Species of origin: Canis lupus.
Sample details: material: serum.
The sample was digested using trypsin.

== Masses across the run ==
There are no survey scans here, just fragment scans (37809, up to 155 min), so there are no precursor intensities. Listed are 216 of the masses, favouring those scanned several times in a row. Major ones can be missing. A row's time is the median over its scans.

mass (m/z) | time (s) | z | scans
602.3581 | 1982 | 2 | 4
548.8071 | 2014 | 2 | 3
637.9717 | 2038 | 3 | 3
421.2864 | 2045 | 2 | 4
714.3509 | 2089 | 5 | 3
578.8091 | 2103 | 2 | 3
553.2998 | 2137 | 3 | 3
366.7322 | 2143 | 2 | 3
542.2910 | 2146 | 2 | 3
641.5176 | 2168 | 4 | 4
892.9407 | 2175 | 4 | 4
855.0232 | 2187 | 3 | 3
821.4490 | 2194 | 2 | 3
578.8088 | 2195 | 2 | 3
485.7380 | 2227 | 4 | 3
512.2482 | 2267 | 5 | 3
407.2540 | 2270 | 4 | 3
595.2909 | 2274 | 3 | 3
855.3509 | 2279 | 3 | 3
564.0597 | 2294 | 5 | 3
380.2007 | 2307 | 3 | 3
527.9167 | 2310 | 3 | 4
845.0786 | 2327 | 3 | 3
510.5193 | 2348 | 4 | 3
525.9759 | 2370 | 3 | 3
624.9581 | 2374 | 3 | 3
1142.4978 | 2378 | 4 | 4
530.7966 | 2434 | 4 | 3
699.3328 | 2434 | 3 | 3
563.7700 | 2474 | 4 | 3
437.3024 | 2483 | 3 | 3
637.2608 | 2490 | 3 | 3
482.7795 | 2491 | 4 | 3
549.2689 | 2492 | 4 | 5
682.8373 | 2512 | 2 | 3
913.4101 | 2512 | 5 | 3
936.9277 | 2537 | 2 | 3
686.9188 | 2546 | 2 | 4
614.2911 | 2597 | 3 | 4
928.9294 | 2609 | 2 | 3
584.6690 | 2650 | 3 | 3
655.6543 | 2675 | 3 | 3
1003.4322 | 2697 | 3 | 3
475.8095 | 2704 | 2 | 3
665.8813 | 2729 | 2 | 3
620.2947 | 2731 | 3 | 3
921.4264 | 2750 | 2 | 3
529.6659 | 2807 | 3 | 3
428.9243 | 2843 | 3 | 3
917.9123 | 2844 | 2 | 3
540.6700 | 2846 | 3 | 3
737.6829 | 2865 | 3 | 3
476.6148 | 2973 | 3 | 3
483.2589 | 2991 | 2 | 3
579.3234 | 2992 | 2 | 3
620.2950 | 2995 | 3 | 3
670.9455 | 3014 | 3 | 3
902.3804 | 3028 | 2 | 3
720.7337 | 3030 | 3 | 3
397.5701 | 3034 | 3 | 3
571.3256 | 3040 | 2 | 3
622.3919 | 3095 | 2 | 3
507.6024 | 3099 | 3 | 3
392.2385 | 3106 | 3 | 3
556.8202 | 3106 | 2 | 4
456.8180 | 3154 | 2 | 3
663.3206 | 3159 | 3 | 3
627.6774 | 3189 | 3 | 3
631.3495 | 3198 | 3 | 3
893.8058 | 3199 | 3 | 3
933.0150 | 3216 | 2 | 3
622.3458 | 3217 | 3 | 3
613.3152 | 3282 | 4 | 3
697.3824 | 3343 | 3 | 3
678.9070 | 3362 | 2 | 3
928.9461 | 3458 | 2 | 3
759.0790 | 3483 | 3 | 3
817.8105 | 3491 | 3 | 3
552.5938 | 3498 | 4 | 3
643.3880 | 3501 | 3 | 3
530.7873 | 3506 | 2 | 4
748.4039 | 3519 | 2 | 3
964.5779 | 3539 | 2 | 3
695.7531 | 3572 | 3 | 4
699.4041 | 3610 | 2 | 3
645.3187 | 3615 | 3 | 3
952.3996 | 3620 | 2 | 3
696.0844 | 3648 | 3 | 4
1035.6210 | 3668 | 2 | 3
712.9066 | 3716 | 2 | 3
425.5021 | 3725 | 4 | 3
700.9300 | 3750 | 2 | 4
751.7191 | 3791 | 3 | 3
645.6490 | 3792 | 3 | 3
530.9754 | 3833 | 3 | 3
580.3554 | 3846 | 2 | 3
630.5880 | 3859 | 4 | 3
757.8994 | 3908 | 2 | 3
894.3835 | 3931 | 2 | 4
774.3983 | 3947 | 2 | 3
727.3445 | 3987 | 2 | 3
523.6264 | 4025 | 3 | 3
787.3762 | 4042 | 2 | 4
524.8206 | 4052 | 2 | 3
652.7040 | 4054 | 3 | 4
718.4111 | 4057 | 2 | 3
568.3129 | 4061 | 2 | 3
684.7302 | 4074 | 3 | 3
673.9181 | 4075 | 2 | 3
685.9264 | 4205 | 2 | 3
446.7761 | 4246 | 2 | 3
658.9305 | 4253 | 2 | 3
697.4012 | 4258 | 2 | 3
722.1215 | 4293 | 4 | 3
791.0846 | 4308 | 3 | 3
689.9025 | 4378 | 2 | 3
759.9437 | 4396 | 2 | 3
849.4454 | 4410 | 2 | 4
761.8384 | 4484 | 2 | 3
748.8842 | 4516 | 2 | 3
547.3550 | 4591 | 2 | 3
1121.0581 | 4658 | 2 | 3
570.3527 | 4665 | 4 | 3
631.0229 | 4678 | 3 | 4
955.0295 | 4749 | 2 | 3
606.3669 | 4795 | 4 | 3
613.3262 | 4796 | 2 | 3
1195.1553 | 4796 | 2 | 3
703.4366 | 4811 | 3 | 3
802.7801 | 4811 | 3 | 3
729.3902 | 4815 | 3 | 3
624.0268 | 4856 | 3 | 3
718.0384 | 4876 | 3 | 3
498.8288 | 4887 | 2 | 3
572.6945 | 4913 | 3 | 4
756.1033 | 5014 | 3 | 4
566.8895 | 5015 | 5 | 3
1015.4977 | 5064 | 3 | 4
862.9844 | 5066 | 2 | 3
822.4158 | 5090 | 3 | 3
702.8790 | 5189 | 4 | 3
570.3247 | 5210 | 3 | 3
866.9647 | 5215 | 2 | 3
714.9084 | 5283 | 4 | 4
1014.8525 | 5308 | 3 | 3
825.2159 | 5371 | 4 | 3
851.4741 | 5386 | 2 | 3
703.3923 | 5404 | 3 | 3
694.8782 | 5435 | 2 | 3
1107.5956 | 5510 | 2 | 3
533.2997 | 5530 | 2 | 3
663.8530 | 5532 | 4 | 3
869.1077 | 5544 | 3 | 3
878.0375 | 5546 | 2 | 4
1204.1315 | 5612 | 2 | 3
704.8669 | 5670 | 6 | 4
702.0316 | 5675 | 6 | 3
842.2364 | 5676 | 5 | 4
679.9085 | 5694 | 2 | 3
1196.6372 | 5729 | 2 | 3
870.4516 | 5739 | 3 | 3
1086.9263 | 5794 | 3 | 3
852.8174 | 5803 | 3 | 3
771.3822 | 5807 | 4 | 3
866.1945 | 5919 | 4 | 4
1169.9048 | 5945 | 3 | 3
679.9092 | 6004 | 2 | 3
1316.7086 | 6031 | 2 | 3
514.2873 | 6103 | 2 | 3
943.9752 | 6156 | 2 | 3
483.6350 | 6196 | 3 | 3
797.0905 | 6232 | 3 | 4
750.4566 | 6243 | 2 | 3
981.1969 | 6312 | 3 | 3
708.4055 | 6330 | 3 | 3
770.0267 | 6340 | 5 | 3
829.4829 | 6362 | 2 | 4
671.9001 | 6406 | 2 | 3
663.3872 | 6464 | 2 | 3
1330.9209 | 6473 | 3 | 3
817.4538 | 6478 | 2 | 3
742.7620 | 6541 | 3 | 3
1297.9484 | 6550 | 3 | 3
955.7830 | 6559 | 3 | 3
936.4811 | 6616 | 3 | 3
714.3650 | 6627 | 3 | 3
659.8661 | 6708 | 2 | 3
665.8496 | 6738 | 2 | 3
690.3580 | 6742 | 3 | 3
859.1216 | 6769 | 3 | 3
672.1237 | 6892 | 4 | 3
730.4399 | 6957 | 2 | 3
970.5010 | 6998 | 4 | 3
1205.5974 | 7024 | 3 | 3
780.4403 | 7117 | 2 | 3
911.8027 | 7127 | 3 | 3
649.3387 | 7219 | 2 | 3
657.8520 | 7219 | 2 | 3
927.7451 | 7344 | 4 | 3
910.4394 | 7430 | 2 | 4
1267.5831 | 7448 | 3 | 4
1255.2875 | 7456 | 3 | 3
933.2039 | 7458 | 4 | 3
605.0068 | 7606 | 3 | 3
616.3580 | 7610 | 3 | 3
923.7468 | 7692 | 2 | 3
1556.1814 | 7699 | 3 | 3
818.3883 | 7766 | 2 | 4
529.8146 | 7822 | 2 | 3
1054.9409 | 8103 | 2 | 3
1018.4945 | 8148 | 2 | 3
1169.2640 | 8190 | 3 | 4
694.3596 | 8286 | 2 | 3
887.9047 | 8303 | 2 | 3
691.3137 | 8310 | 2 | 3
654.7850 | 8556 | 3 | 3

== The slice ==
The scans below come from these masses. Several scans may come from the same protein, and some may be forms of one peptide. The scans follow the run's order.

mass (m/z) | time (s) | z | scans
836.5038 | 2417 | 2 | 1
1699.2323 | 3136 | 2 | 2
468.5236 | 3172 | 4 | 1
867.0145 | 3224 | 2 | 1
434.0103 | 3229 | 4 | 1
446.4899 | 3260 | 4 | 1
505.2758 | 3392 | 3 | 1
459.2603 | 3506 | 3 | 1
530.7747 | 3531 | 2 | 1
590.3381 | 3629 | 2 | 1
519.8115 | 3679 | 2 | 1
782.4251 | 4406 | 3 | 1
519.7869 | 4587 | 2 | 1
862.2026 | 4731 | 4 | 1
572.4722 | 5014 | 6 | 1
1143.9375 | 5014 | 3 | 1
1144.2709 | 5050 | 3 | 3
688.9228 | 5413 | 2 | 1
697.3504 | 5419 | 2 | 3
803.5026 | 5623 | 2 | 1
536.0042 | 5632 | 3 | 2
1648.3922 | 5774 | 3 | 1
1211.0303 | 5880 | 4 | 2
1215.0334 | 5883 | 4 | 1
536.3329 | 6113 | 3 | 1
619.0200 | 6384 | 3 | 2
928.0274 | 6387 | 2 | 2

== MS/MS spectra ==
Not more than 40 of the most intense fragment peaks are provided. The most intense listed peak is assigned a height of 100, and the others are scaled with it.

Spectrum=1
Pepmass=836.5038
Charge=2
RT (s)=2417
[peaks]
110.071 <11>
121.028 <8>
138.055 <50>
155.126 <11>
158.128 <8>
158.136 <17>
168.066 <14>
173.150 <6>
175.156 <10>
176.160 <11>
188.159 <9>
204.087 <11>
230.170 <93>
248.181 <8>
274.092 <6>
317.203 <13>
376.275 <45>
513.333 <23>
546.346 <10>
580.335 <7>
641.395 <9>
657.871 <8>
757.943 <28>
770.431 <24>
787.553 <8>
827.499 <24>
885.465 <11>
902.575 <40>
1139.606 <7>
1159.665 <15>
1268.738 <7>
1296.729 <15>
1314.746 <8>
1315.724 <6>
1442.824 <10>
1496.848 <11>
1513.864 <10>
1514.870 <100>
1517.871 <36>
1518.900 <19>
Ion assignments: y1 376.275 | y2 513.333 | y3 641.395 | y4 770.431 | y5 885.465 | b1 317.203 | b3 787.553 | b4 902.575 | b6 1159.665 | b6^2 580.335 | b7 1296.729 | a7 1268.738 | precursor-H2O^2 827.499 | Imm-H 110.071 | tag ion 230.170
First choice: (+229.16)-SLK(+229.16)DEQHK(+229.16)
Conf.: secure, 99%

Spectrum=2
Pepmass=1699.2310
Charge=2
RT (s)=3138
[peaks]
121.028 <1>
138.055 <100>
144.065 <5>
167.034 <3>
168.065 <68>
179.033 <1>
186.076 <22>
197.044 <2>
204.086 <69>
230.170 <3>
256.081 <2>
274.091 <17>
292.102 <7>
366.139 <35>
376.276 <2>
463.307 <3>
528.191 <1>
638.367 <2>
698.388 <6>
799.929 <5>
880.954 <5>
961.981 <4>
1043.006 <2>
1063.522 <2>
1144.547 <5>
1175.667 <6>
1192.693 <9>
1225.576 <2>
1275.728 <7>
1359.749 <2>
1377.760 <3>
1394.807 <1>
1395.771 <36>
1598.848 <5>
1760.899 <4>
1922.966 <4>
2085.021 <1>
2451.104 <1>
Ion assignments: y1 376.276 | y2 463.307 | oxonium HexNAc fragment 138.055 | oxonium HexNAc fragment 144.065 | oxonium HexNAc-2H2O 168.065 | oxonium HexNAc-H2O 186.076 | oxonium HexNAc 204.086 | oxonium NeuAc-H2O 274.091 | oxonium NeuAc 292.102 | oxonium HexHexNAc 366.139 | oxonium Hex2HexNAc 528.191 | Y1^2 698.388 | Y2^2 799.929 | Y3^2 880.954 | Y4^2 961.981 | Y5^2 1043.006 | Y0 1192.693 | Y1 1395.771 | Y2 1598.848 | Y3 1760.899 | Y4 1922.966 | Y5 2085.021 | tag ion 230.170
First choice: (+229.16)-EN(+2204.77)GTVSK(+229.16)
Conf.: probable, 90%

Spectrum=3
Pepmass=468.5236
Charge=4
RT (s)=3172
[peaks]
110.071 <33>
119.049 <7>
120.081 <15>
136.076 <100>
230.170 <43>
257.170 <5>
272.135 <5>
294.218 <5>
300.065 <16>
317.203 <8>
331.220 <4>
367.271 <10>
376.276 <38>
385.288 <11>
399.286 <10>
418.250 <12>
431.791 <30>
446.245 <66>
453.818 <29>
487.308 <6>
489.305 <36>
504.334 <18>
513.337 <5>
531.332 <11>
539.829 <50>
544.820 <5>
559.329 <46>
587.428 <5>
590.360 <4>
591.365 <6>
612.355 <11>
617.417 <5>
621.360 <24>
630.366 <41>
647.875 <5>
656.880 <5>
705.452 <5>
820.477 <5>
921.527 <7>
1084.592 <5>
Ion assignments: y1 376.276 | y2^2 367.271 | y3^2 431.791 | y4^2 489.305 | y5^2 539.829 | y6^2 621.360 | y7^2 656.880 | b1 317.203 | b2 446.245 | b3 559.329 | b4 630.366 | y7-H2O^2 647.875 | b4-H2O 612.355 | a2 418.250 | a3 531.332 | internal EK(+229.16) 487.308 | Imm-Y 136.076 | tag ion 230.170
First choice: (+229.16)-SEIAYTDEK(+229.16)K(+229.16)
Conf.: secure, 99%

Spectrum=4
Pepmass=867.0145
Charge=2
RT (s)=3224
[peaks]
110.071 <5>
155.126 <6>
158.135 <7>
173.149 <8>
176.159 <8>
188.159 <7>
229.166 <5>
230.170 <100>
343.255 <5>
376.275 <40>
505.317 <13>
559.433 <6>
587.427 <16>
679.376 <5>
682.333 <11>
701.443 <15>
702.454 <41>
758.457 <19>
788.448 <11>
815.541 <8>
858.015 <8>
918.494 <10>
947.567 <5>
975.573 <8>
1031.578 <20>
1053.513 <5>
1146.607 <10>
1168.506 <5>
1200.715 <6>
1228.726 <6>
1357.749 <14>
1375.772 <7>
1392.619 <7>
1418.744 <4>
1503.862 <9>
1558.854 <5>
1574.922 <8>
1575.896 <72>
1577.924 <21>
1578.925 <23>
Ion assignments: y1 376.275 | y2 505.317 | y4 701.443 | y5 758.457 | y6 918.494 | y7 1031.578 | y8 1146.607 | b1 587.427 | b2 702.454 | b3 815.541 | b4 975.573 | b7 1228.726 | b8 1357.749 | b8^2 679.376 | a1 559.433 | a7 1200.715 | precursor-H2O^2 858.015 | tag ion 230.170
First choice: (+229.16)-K(+229.16)DLC(+57.02)GPVEK(+229.16)
Conf.: secure, 99%

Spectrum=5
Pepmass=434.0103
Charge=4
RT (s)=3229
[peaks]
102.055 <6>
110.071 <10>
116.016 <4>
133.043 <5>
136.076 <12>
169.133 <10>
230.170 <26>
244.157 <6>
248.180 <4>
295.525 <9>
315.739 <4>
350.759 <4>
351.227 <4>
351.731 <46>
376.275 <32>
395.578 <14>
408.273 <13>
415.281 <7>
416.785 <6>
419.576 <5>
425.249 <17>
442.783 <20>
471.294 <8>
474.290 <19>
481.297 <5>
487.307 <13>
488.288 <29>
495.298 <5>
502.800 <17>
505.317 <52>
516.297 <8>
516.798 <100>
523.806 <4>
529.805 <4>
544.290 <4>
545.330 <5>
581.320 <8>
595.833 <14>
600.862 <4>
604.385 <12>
Ion assignments: y1 376.275 | y2 505.317 | y3 604.385 | y4^2 351.227 | b2^2 351.731 | b3^2 408.273 | b4^2 488.288 | b5^2 516.798 | y2-H2O 487.307 | y2-H2O^2 244.157 | Imm-E 102.055 | Imm-C(cam) 133.043 | tag ion 230.170
First choice: (+229.16)-K(+229.16)DLC(+57.02)GPVEK(+229.16)
Conf.: secure, 99%

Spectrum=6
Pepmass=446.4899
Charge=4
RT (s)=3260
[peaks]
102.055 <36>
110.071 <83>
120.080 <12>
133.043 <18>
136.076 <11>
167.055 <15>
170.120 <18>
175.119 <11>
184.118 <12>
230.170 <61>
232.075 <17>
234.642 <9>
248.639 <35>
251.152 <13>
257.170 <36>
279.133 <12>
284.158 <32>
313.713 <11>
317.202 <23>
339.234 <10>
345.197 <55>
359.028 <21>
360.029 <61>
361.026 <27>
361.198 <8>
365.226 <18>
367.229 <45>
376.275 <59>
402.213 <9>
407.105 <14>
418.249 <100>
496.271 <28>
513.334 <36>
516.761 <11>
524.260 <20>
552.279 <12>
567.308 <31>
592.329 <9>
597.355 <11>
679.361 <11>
Ion assignments: y1 376.275 | y2 513.334 | y2^2 257.170 | y3^2 313.713 | y6^2 516.761 | y7^2 552.279 | b1 367.229 | b1^2 184.118 | b2 496.271 | b2^2 248.639 | b3 567.308 | b3^2 284.158 | a1 339.234 | internal AC(+57.02) 232.075 | internal LH 251.152 | internal C(+57.02)MD 407.105 | Imm-E 102.055 | Imm-H 110.071 | Imm-C(cam) 133.043 | tag ion 230.170
First choice: (+229.16)-HEALAC(+57.02)MDLHK(+229.16)
Conf.: secure, 99%

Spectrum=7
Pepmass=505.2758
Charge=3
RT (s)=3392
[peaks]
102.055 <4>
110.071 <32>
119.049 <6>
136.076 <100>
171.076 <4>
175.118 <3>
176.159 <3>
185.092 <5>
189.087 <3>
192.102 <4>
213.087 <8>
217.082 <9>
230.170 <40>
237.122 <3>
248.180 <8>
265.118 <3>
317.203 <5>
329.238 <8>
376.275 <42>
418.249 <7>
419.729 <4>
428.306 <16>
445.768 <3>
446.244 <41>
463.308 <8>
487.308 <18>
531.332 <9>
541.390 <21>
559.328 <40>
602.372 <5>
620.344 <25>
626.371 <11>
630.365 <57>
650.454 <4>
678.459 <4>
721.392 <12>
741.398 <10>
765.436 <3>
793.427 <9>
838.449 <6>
Relative to scan 3, the neutral mass is about 357.26 Da lighter. The peaks in common include that scan's b1, b2, b3, b4 and y1.
Ion assignments: y1 376.275 | y3 620.344 | y4 721.392 | b1 317.203 | b2 446.244 | b3 559.328 | b4 630.365 | b5 793.427 | y2-H2O 487.308 | a2 418.249 | a3 531.332 | a4 602.372 | a5 765.436 | internal TD-CO 189.087 | internal TD 217.082 | internal YT-CO 237.122 | internal YT 265.118 | Imm-E 102.055 | Imm-Y 136.076 | tag ion 230.170
First choice: (+229.16)-SEIAYTDEK(+229.16)
Conf.: secure, 99%
Probably co-isolated: (+229.16)-VVLHPDYSK(+229.16) (3+), giving b2 428.306 | y2 463.308 | b3 541.390 | y3 626.371 | y4 741.398 | y5 838.449

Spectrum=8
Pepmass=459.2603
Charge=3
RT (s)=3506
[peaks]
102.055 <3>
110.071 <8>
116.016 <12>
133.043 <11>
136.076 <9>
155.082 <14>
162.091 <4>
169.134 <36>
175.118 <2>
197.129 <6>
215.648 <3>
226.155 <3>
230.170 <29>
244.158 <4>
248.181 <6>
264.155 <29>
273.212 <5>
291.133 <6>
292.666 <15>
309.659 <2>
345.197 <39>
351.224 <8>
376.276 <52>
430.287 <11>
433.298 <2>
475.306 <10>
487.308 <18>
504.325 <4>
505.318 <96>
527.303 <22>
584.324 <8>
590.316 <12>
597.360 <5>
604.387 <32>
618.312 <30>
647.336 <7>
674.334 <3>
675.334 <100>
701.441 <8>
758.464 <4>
Compared with scan 5, this peptide measures about 357.25 Da lighter. Recurring here: that scan's y1, y2, y3 and y4^2.
Ion assignments: y1 376.276 | y2 505.318 | y3 604.387 | y4 701.441 | y4^2 351.224 | y5 758.464 | b1 345.197 | b3 618.312 | b4 675.334 | y2-H2O 487.308 | y2-H2O^2 244.158 | a2 430.287 | a3 590.316 | a4 647.336 | internal GP 155.082 | internal PV-CO 169.134 | internal PV 197.129 | Imm-E 102.055 | Imm-C(cam) 133.043 | tag ion 230.170
First choice: (+229.16)-DLC(+57.02)GPVEK(+229.16)
Conf.: secure, 99%

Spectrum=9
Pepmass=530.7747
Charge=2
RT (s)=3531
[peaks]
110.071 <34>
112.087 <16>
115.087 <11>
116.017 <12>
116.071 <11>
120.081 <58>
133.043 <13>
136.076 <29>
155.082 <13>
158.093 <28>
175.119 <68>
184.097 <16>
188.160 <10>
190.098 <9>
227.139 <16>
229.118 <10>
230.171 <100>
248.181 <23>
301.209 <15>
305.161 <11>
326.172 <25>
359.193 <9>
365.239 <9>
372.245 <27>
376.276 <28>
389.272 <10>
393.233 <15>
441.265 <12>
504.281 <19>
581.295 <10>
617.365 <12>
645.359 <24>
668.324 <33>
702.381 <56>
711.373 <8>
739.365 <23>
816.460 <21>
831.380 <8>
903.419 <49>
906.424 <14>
Ion assignments: y1 175.119 | b1 393.233 | b3 581.295 | b4 668.324 | b5 739.365 | y1-NH3 158.093 | y2-NH3 305.161 | a1 365.239 | a5 711.373 | Imm-R-NH3 112.087 | Imm-F 120.081 | Imm-Y 136.076 | tag ion 230.171
First choice: (+229.16)-YMGSAFR
Conf.: secure, 98%

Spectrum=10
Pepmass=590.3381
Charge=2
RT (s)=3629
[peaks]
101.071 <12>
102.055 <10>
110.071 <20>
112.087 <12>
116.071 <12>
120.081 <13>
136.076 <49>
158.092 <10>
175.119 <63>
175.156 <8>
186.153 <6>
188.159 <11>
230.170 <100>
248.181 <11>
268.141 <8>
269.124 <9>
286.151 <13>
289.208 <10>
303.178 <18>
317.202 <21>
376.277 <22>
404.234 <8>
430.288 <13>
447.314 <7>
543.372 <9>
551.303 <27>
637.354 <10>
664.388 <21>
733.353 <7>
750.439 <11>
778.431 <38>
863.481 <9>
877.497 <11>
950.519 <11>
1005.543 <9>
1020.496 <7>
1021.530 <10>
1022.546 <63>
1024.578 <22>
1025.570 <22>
Ion assignments: y1 175.119 | y2 303.178 | y7 863.481 | b1 317.202 | b2 404.234 | b3 551.303 | b4 664.388 | b5 778.431 | b6 877.497 | y1-NH3 158.092 | y2-NH3 286.151 | a1 289.208 | a5 750.439 | Imm-Q 101.071 | Imm-R-NH3 112.087 | Imm-F 120.081 | tag ion 230.170
First choice: (+229.16)-SSFLNVQR
Conf.: secure, 99%

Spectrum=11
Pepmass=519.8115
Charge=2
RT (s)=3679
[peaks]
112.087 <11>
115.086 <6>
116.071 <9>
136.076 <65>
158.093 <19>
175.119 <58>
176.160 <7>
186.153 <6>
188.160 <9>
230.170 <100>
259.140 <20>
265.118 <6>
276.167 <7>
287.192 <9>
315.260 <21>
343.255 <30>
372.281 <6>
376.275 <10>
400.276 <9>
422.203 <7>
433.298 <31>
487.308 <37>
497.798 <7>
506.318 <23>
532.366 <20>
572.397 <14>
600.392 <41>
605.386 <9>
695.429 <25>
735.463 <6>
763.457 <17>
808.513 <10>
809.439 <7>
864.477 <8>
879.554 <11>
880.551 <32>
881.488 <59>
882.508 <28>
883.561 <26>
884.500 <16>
Ion assignments: y1 175.119 | y2 276.167 | b1 287.192 | b2 400.276 | b3 487.308 | b4 600.392 | b5 763.457 | y1-NH3 158.093 | y2-NH3 259.140 | y3-NH3 422.203 | a2 372.281 | a4 572.397 | a5 735.463 | Imm-R-NH3 112.087 | Imm-Y 136.076 | tag ion 230.170
First choice: (+229.16)-GLSLYTR
Conf.: secure, 99%

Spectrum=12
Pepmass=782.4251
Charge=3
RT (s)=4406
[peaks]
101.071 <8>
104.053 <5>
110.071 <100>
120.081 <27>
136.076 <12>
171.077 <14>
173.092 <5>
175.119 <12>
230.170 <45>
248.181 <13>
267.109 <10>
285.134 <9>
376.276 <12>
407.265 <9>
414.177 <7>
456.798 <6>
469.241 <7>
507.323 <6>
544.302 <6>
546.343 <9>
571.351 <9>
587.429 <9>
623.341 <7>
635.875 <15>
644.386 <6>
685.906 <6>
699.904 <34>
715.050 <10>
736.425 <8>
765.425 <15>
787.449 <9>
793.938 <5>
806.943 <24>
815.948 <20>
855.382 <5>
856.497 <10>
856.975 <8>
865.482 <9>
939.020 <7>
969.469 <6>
Ion assignments: y4 469.241 | b1 587.429 | b3^2 407.265 | b4^2 456.798 | b5^2 507.323 | b6^2 571.351 | b7^2 635.875 | b8^2 699.904 | b9^2 765.425 | b10^2 815.948 | b11^2 865.482 | b12^2 939.020 | b10-H2O^2 806.943 | b11-NH3^2 856.975 | internal HE 267.109 | internal FH 285.134 | internal FHE 414.177 | Imm-Q 101.071 | Imm-M 104.053 | Imm-H 110.071 | Imm-F 120.081 | tag ion 230.170
First choice: (+229.16)-K(+229.16)PEVTQEQMTVFHEAL
Conf.: secure, 99%

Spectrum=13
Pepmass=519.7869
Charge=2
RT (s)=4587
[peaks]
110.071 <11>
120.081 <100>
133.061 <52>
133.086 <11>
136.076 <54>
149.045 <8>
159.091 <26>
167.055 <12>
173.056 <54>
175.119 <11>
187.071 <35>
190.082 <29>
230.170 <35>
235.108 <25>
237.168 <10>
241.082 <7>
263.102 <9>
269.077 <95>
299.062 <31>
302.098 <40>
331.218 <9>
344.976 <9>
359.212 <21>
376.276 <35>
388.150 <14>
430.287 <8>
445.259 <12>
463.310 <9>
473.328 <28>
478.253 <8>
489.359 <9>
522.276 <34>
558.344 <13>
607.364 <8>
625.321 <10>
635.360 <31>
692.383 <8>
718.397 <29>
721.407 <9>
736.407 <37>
Ion assignments: y1 133.061 | y2 190.082 | b1 359.212 | b2 522.276 | b3 635.360 | b4 736.407 | y2-NH3 173.056 | b4-H2O 718.397 | a1 331.218 | a3 607.364 | Imm-Y 136.076 | tag ion 230.170
First choice: (+229.16)-EYLTIGN
Conf.: secure, 99%

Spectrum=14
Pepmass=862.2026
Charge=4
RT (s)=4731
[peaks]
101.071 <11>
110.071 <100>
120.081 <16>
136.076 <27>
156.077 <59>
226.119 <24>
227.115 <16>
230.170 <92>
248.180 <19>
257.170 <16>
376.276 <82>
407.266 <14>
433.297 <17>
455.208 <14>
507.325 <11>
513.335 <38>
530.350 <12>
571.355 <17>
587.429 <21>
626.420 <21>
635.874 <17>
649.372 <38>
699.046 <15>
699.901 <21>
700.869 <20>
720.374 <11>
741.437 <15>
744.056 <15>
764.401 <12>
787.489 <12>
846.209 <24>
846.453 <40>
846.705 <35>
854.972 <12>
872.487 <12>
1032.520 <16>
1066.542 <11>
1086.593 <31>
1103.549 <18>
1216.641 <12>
Against scan 12, this peptide measures about 1100.53 Da heavier. Recurring here: that scan's b1, b3^2, b5^2, b6^2, b7^2 and b8^2.
Ion assignments: y1 376.276 | y2 513.335 | y2^2 257.170 | y3 626.420 | y4 741.437 | y5 872.487 | y6 1032.520 | y7 1103.549 | y8 1216.641 | b1 587.429 | b3^2 407.266 | b5^2 507.325 | b6^2 571.355 | b7^2 635.874 | b8^2 699.901 | b14^3 720.374 | b15^3 744.056 | precursor-CH4SO^4 846.209 | Imm-Q 101.071 | Imm-H 110.071 | Imm-F 120.081 | tag ion 230.170 | precursor-CH4SO^4 isotope 846.453 | precursor-CH4SO^4 2nd isotope 846.705
First choice: (+229.16)-K(+229.16)PEVTQEQM(+15.99)TVFHEALAC(+57.02)MDLHK(+229.16)
Conf.: secure, 98%

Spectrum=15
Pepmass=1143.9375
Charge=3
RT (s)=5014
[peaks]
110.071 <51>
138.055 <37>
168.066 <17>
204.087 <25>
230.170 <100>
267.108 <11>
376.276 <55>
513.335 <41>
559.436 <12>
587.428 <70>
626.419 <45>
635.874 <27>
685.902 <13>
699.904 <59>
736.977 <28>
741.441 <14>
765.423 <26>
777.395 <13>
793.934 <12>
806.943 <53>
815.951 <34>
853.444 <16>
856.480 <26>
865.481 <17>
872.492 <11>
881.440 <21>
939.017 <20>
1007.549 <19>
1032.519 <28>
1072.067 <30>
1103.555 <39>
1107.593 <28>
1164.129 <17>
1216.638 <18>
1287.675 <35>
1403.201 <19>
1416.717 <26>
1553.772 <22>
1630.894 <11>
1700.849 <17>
Against scan 14, this peptide measures about 15.99 Da lighter. The peaks in common include that scan's y1, y2, y3, y4, y5, y6, y7 and y8.
Ion assignments: y1 376.276 | y2 513.335 | y3 626.419 | y4 741.441 | y5 872.492 | y6 1032.519 | y7 1103.555 | y8 1216.638 | y9 1287.675 | y10 1416.717 | y11 1553.772 | y11^2 777.395 | y12 1700.849 | b1 587.428 | b7^2 635.874 | b8^2 699.904 | b9^2 765.423 | b10 1630.894 | b10^2 815.951 | b11^2 865.481 | b12^2 939.017 | b13^2 1007.549 | b14^2 1072.067 | b15^2 1107.593 | b16^2 1164.129 | b10-H2O^2 806.943 | b11-H2O^2 856.480 | a1 559.436 | internal HE 267.108 | Imm-H 110.071 | tag ion 230.170
First choice: (+229.16)-K(+229.16)PEVTQEQMTVFHEALAC(+57.02)MDLHK(+229.16)
Conf.: secure, 99%

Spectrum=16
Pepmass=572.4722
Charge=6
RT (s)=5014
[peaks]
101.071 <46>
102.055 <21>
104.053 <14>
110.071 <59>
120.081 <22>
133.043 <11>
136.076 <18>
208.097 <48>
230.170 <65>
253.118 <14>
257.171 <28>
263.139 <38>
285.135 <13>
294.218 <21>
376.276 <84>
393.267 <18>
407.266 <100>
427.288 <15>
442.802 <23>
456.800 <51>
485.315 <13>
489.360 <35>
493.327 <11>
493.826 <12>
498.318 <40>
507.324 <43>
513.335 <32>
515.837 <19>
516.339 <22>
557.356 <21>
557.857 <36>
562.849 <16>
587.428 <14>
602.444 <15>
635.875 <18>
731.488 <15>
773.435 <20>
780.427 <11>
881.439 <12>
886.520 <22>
The same neutral mass as scan 15, in a different charge state and at about the same time. Shared peaks include that scan's b1, b7^2, y1 and y2.
Ion assignments: y1 376.276 | y2 513.335 | y2^2 257.171 | b1 587.428 | b1^2 294.218 | b3^2 407.266 | b4^2 456.800 | b5^2 507.324 | b7^2 635.875 | b5-H2O^2 498.318 | internal FH 285.135 | Imm-Q 101.071 | Imm-E 102.055 | Imm-M 104.053 | Imm-H 110.071 | Imm-F 120.081 | Imm-C(cam) 133.043 | tag ion 230.170
First choice: (+229.16)-K(+229.16)PEVTQEQMTVFHEALAC(+57.02)MDLHK(+229.16)
Conf.: probable, 90%

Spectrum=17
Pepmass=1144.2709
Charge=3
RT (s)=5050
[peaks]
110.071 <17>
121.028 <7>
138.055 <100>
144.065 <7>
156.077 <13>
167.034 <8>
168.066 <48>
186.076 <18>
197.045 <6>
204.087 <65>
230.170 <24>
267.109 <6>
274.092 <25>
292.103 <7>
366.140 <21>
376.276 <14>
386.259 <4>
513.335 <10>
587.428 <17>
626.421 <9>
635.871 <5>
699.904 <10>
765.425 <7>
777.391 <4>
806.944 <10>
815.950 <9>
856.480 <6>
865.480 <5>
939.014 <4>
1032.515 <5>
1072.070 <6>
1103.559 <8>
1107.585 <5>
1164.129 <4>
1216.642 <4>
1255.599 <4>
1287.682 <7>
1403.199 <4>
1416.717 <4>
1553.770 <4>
Ion assignments: y1 376.276 | y2 513.335 | y3 626.421 | y6 1032.515 | y7 1103.559 | y8 1216.642 | y9 1287.682 | y10 1416.717 | y11 1553.770 | y11^2 777.391 | b1 587.428 | b7^2 635.871 | b8^2 699.904 | b9^2 765.425 | b10^2 815.950 | b11^2 865.480 | b12^2 939.014 | b14^2 1072.070 | b15^2 1107.585 | b16^2 1164.129 | b10-H2O^2 806.944 | b11-H2O^2 856.480 | Imm-H 110.071 | tag ion 230.170
First choice: (+229.16)-K(+229.16)PEVTQEQMTVFHEALAC(+57.02)MDLHK(+229.16) via the M+1 peak
Conf.: secure, 99%

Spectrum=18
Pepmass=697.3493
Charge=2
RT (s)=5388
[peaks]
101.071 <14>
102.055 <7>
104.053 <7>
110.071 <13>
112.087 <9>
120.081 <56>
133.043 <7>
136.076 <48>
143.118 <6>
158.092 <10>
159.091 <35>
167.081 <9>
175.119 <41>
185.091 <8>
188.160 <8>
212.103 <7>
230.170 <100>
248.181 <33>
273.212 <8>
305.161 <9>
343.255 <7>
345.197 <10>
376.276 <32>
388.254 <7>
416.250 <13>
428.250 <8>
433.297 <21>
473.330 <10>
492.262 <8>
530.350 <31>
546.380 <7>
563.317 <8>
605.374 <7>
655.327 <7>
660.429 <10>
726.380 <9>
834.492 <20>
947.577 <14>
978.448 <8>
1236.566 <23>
Ion assignments: y1 175.119 | y8 978.448 | b1 416.250 | b2 563.317 | b3 726.380 | y1-NH3 158.092 | y2-NH3 305.161 | a1 388.254 | Imm-M 104.053 | Imm-R-NH3 112.087 | Imm-F 120.081 | Imm-Y 136.076 | Imm-W 159.091 | tag ion 230.170
First choice: (+229.16)-WFYMGSAFR
Conf.: secure, 99%

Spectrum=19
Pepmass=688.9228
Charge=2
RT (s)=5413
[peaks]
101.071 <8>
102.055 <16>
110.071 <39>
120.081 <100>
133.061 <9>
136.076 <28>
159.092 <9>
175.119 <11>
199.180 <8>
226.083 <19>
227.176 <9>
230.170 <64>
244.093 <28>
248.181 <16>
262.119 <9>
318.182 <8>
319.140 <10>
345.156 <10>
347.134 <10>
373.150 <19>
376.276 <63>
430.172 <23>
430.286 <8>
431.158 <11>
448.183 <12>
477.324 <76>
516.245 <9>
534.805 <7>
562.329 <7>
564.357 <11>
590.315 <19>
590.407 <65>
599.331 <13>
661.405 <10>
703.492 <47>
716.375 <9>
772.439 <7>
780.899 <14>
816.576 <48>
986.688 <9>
Ion assignments: y1 376.276 | y2 477.324 | y3 590.407 | y4 703.492 | y5 816.576 | y7 986.688 | b2 244.093 | b4 448.183 | b2-H2O 226.083 | b3-H2O 373.150 | b4-H2O 430.172 | b4-NH3 431.158 | a1 102.055 | internal IL-CO 199.180 | internal IL 227.176 | internal NF 262.119 | internal FGI 318.182 | internal NFG 319.140 | Imm-F 120.081 | tag ion 230.170
First choice: ENFGILLLTK(+229.16)
Conf.: secure, 99%

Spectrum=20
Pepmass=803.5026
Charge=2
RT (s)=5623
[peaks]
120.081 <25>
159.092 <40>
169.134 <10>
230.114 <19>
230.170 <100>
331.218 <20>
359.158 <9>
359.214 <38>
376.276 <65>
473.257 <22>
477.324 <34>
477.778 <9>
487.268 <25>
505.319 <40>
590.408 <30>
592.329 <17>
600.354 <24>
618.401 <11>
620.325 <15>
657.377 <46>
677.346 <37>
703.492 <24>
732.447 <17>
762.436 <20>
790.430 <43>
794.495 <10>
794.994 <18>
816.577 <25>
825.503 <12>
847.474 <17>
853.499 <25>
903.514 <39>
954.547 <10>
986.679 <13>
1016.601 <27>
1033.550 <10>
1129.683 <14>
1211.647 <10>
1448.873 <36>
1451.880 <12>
Compared with scan 19, the neutral mass is about 229.16 Da heavier. Recurring here: that scan's y1, y2, y3, y4, y5 and y7. Shifted by that mass: that scan's b2 to 473.257, b4 to 677.346.
Ion assignments: y1 376.276 | y2 477.324 | y3 590.408 | y4 703.492 | y5 816.577 | y7 986.679 | b1 359.214 | b2 473.257 | b3 620.325 | b4 677.346 | b5 790.430 | b6 903.514 | b7 1016.601 | b8 1129.683 | a1 331.218 | a3 592.329 | a5 762.436 | precursor-H2O^2 794.495 | precursor-NH3^2 794.994 | Imm-F 120.081 | tag ion 230.170
First choice: (+229.16)-ENFGILLLTK(+229.16)
Conf.: secure, 99%

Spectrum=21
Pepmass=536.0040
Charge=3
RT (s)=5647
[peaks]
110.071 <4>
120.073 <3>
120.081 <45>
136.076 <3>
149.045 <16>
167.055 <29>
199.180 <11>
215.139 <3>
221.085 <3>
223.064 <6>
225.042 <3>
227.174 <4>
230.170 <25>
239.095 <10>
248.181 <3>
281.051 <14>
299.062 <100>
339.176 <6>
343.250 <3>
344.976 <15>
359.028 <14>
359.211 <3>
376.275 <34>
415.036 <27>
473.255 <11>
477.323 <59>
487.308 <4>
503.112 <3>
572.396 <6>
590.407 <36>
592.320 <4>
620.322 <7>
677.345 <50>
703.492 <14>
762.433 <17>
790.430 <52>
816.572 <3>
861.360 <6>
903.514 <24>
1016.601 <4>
Same neutral mass as scan 20, in a different charge state and at about the same time. Shared peaks include scan 20's b5, b6, b7, y1, y2, y3, y4 and y5.
Ion assignments: y1 376.275 | y2 477.323 | y3 590.407 | y4 703.492 | y5 816.572 | b1 359.211 | b2 473.255 | b3 620.322 | b4 677.345 | b5 790.430 | b6 903.514 | b7 1016.601 | y3-H2O 572.396 | a5 762.433 | internal IL-CO 199.180 | internal LT 215.139 | internal IL 227.174 | Imm-F 120.081 | tag ion 230.170
First choice: (+229.16)-ENFGILLLTK(+229.16)
Conf.: secure, 99%

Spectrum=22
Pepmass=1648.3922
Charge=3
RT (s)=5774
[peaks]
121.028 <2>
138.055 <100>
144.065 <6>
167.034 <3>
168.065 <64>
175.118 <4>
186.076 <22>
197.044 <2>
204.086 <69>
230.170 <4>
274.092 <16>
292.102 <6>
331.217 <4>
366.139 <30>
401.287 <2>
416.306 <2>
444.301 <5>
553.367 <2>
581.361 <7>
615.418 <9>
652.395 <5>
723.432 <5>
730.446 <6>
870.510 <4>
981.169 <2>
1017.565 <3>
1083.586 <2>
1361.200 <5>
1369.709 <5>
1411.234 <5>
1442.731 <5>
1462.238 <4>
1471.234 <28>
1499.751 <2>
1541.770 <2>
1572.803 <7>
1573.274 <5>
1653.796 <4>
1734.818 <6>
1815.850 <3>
Ion assignments: y1 175.118 | y3 401.287 | y5 615.418 | y6 730.446 | y9 1083.586 | b1 331.217 | b2 444.301 | b3 581.361 | b4 652.395 | b5 723.432 | b6 870.510 | b7 1017.565 | b10 1442.731 | a2 416.306 | a3 553.367 | oxonium HexNAc fragment 138.055 | oxonium HexNAc fragment 144.065 | oxonium HexNAc-2H2O 168.065 | oxonium HexNAc-H2O 186.076 | oxonium HexNAc 204.086 | oxonium NeuAc-H2O 274.092 | oxonium NeuAc 292.102 | oxonium HexHexNAc 366.139 | Y1^3 981.169 | Y0^2 1369.709 | Y1^2 1471.234 | Y2^2 1572.803 | Y3^2 1653.796 | Y5^2 1815.850 | tag ion 230.170
First choice: (+229.16)-TIHAAFFYFDVN(+2204.77)HTDDTILLR
Conf.: probable, 90%

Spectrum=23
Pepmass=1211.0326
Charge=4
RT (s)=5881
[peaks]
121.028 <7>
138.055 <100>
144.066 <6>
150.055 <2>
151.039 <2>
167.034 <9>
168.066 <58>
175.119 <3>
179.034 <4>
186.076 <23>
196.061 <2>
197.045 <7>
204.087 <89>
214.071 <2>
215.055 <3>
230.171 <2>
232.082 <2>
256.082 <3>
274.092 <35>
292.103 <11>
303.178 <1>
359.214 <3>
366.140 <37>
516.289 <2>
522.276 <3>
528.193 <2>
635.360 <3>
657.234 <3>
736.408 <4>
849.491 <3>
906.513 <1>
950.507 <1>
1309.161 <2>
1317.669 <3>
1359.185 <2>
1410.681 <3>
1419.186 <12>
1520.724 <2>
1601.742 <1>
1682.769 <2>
Ion assignments: none made
First choice: none found

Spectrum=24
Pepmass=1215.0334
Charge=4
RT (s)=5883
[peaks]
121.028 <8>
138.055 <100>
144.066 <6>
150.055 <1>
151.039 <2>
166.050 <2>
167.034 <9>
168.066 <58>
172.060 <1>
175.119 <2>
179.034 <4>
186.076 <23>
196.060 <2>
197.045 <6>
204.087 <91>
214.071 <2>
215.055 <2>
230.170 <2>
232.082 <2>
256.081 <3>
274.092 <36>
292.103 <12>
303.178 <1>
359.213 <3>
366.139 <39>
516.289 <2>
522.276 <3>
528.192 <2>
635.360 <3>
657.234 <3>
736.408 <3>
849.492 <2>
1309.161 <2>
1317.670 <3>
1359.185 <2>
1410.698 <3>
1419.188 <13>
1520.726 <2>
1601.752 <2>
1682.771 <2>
Ion assignments: none made
First choice: unknown

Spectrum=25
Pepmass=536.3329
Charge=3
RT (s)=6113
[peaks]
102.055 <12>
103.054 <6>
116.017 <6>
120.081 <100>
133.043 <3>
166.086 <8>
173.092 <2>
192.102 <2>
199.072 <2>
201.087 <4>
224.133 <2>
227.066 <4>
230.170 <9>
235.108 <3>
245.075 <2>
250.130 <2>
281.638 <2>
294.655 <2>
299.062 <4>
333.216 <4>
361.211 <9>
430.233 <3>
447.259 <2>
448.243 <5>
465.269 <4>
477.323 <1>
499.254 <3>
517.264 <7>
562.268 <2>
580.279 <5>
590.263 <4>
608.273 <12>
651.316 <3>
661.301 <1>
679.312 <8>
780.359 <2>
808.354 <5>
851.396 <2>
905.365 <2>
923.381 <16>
Ion assignments: none made
First choice: unidentified

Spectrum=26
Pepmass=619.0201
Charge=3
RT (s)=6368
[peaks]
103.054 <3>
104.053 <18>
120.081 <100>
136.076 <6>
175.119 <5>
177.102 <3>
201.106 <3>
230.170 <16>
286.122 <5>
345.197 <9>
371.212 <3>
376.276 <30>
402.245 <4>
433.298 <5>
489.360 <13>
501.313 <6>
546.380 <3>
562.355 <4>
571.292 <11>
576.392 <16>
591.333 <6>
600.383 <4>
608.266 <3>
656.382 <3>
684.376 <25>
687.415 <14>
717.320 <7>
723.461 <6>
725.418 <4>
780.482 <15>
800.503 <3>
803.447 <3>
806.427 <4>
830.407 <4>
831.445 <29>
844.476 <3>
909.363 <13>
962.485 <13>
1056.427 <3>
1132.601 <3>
Ion assignments: y1 376.276 | y2 489.360 | y3 576.392 | y4 723.461 | y5 780.482 | b1 345.197 | b3 571.292 | b4 684.376 | b5 831.445 | b6 962.485 | b8 1132.601 | a4 656.382 | a5 803.447 | Imm-M 104.053 | Imm-F 120.081 | tag ion 230.170
First choice: (+229.16)-DPELFMLGFSLK(+229.16)
Conf.: secure, 99%
Probably co-isolated: (+229.16)-MSC(+57.02)ADDFLSVVLNR (3+), giving y1 175.119 | y3 402.245 | y4 501.313 | y5 600.383 | y6 687.415 | y7 800.503 | b6 909.363 | b7 1056.427

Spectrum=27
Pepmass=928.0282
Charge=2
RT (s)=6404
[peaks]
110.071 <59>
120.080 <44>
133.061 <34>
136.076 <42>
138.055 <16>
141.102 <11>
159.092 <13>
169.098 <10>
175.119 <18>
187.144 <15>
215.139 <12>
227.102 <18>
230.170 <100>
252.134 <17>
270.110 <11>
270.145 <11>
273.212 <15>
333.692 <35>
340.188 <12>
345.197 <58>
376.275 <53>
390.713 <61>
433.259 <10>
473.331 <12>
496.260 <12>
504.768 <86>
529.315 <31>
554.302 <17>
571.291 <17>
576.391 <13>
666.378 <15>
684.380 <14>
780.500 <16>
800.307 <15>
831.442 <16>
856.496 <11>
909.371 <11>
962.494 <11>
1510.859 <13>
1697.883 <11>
The same neutral mass as scan 26, at another charge. Shared peaks include scan 26's b1, b3, b4, b5, b6, y1 and y3.
Ion assignments: y1 376.275 | y3 576.391 | y11 1510.859 | b1 345.197 | b3 571.291 | b4 684.380 | b5 831.442 | b6 962.494 | internal PEL 340.188 | Imm-F 120.080 | tag ion 230.170
First choice: (+229.16)-DPELFMLGFSLK(+229.16)
Conf.: secure, 99%

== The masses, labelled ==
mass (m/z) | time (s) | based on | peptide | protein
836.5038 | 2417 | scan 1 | (+229.16)-SLK(+229.16)DEQHK(+229.16) | Lipocalin/cytosolic fatty-acid binding domain-containing protein (A0A8C0NNL4)
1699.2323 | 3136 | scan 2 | (+229.16)-EN(+2204.77)GTVSK(+229.16) | Lipocalin/cytosolic fatty-acid binding domain-containing protein (A0A8C0NNL4)
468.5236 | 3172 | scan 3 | (+229.16)-SEIAYTDEK(+229.16)K(+229.16) | Lipocalin/cytosolic fatty-acid binding domain-containing protein (A0A8C0NNL4)
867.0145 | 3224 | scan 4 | (+229.16)-K(+229.16)DLC(+57.02)GPVEK(+229.16) | Lipocalin/cytosolic fatty-acid binding domain-containing protein (A0A8C0NNL4)
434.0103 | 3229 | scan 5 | (+229.16)-K(+229.16)DLC(+57.02)GPVEK(+229.16) | Lipocalin/cytosolic fatty-acid binding domain-containing protein (A0A8C0NNL4)
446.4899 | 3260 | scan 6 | (+229.16)-HEALAC(+57.02)MDLHK(+229.16) | Lipocalin/cytosolic fatty-acid binding domain-containing protein (A0A8C0NNL4)
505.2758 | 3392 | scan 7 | (+229.16)-SEIAYTDEK(+229.16) | Lipocalin/cytosolic fatty-acid binding domain-containing protein (A0A8C0NNL4)
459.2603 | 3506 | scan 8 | (+229.16)-DLC(+57.02)GPVEK(+229.16) | Lipocalin/cytosolic fatty-acid binding domain-containing protein (A0A8C0NNL4)
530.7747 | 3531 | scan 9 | (+229.16)-YMGSAFR | Lipocalin/cytosolic fatty-acid binding domain-containing protein (A0A8C0NNL4)
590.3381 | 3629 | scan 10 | (+229.16)-SSFLNVQR | Lipocalin/cytosolic fatty-acid binding domain-containing protein (A0A8C0NNL4)
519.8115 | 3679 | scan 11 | (+229.16)-GLSLYTR | Lipocalin/cytosolic fatty-acid binding domain-containing protein (A0A8C0NNL4)
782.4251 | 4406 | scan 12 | (+229.16)-K(+229.16)PEVTQEQMTVFHEAL | Lipocalin/cytosolic fatty-acid binding domain-containing protein (A0A8C0NNL4)
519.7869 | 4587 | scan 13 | (+229.16)-EYLTIGN | Lipocalin/cytosolic fatty-acid binding domain-containing protein (A0A8C0NNL4)
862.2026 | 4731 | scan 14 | (+229.16)-K(+229.16)PEVTQEQM(+15.99)TVFHEALAC(+57.02)MDLHK(+229.16) | Lipocalin/cytosolic fatty-acid binding domain-containing protein (A0A8C0NNL4)
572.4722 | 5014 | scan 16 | (+229.16)-K(+229.16)PEVTQEQMTVFHEALAC(+57.02)MDLHK(+229.16) | Lipocalin/cytosolic fatty-acid binding domain-containing protein (A0A8C0NNL4)
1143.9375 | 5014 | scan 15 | (+229.16)-K(+229.16)PEVTQEQMTVFHEALAC(+57.02)MDLHK(+229.16) | Lipocalin/cytosolic fatty-acid binding domain-containing protein (A0A8C0NNL4)
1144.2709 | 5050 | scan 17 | (+229.16)-K(+229.16)PEVTQEQMTVFHEALAC(+57.02)MDLHK(+229.16) via the M+1 peak | Lipocalin/cytosolic fatty-acid binding domain-containing protein (A0A8C0NNL4)
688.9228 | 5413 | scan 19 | ENFGILLLTK(+229.16) | Lipocalin/cytosolic fatty-acid binding domain-containing protein (A0A8C0NNL4)
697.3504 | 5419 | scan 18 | (+229.16)-WFYMGSAFR | Lipocalin/cytosolic fatty-acid binding domain-containing protein (A0A8C0NNL4)
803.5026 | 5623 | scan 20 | (+229.16)-ENFGILLLTK(+229.16) | Lipocalin/cytosolic fatty-acid binding domain-containing protein (A0A8C0NNL4)
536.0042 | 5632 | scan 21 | (+229.16)-ENFGILLLTK(+229.16) | Lipocalin/cytosolic fatty-acid binding domain-containing protein (A0A8C0NNL4)
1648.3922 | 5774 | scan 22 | (+229.16)-TIHAAFFYFDVN(+2204.77)HTDDTILLR | Lipocalin/cytosolic fatty-acid binding domain-containing protein (A0A8C0NNL4)
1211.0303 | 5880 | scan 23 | unknown | -
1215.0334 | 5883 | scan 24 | unknown | -
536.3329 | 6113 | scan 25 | unknown | -
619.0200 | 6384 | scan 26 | (+229.16)-DPELFMLGFSLK(+229.16) | Lipocalin/cytosolic fatty-acid binding domain-containing protein (A0A8C0NNL4)
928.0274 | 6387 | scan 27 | (+229.16)-DPELFMLGFSLK(+229.16) | Lipocalin/cytosolic fatty-acid binding domain-containing protein (A0A8C0NNL4)

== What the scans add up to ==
- Scans 1, 2, 3, 4, 5, 6, 7, 8, 9, 10, 11, 12, 13, 14, 15, 16, 17, 18, 19, 20, 21, 22, 26 and 27: 17 peptides of Lipocalin/cytosolic fatty-acid binding domain-containing protein (A0A8C0NNL4). These scans cover residues 157-165, 175-202, 208-222 and 228-302 of its 319 residues.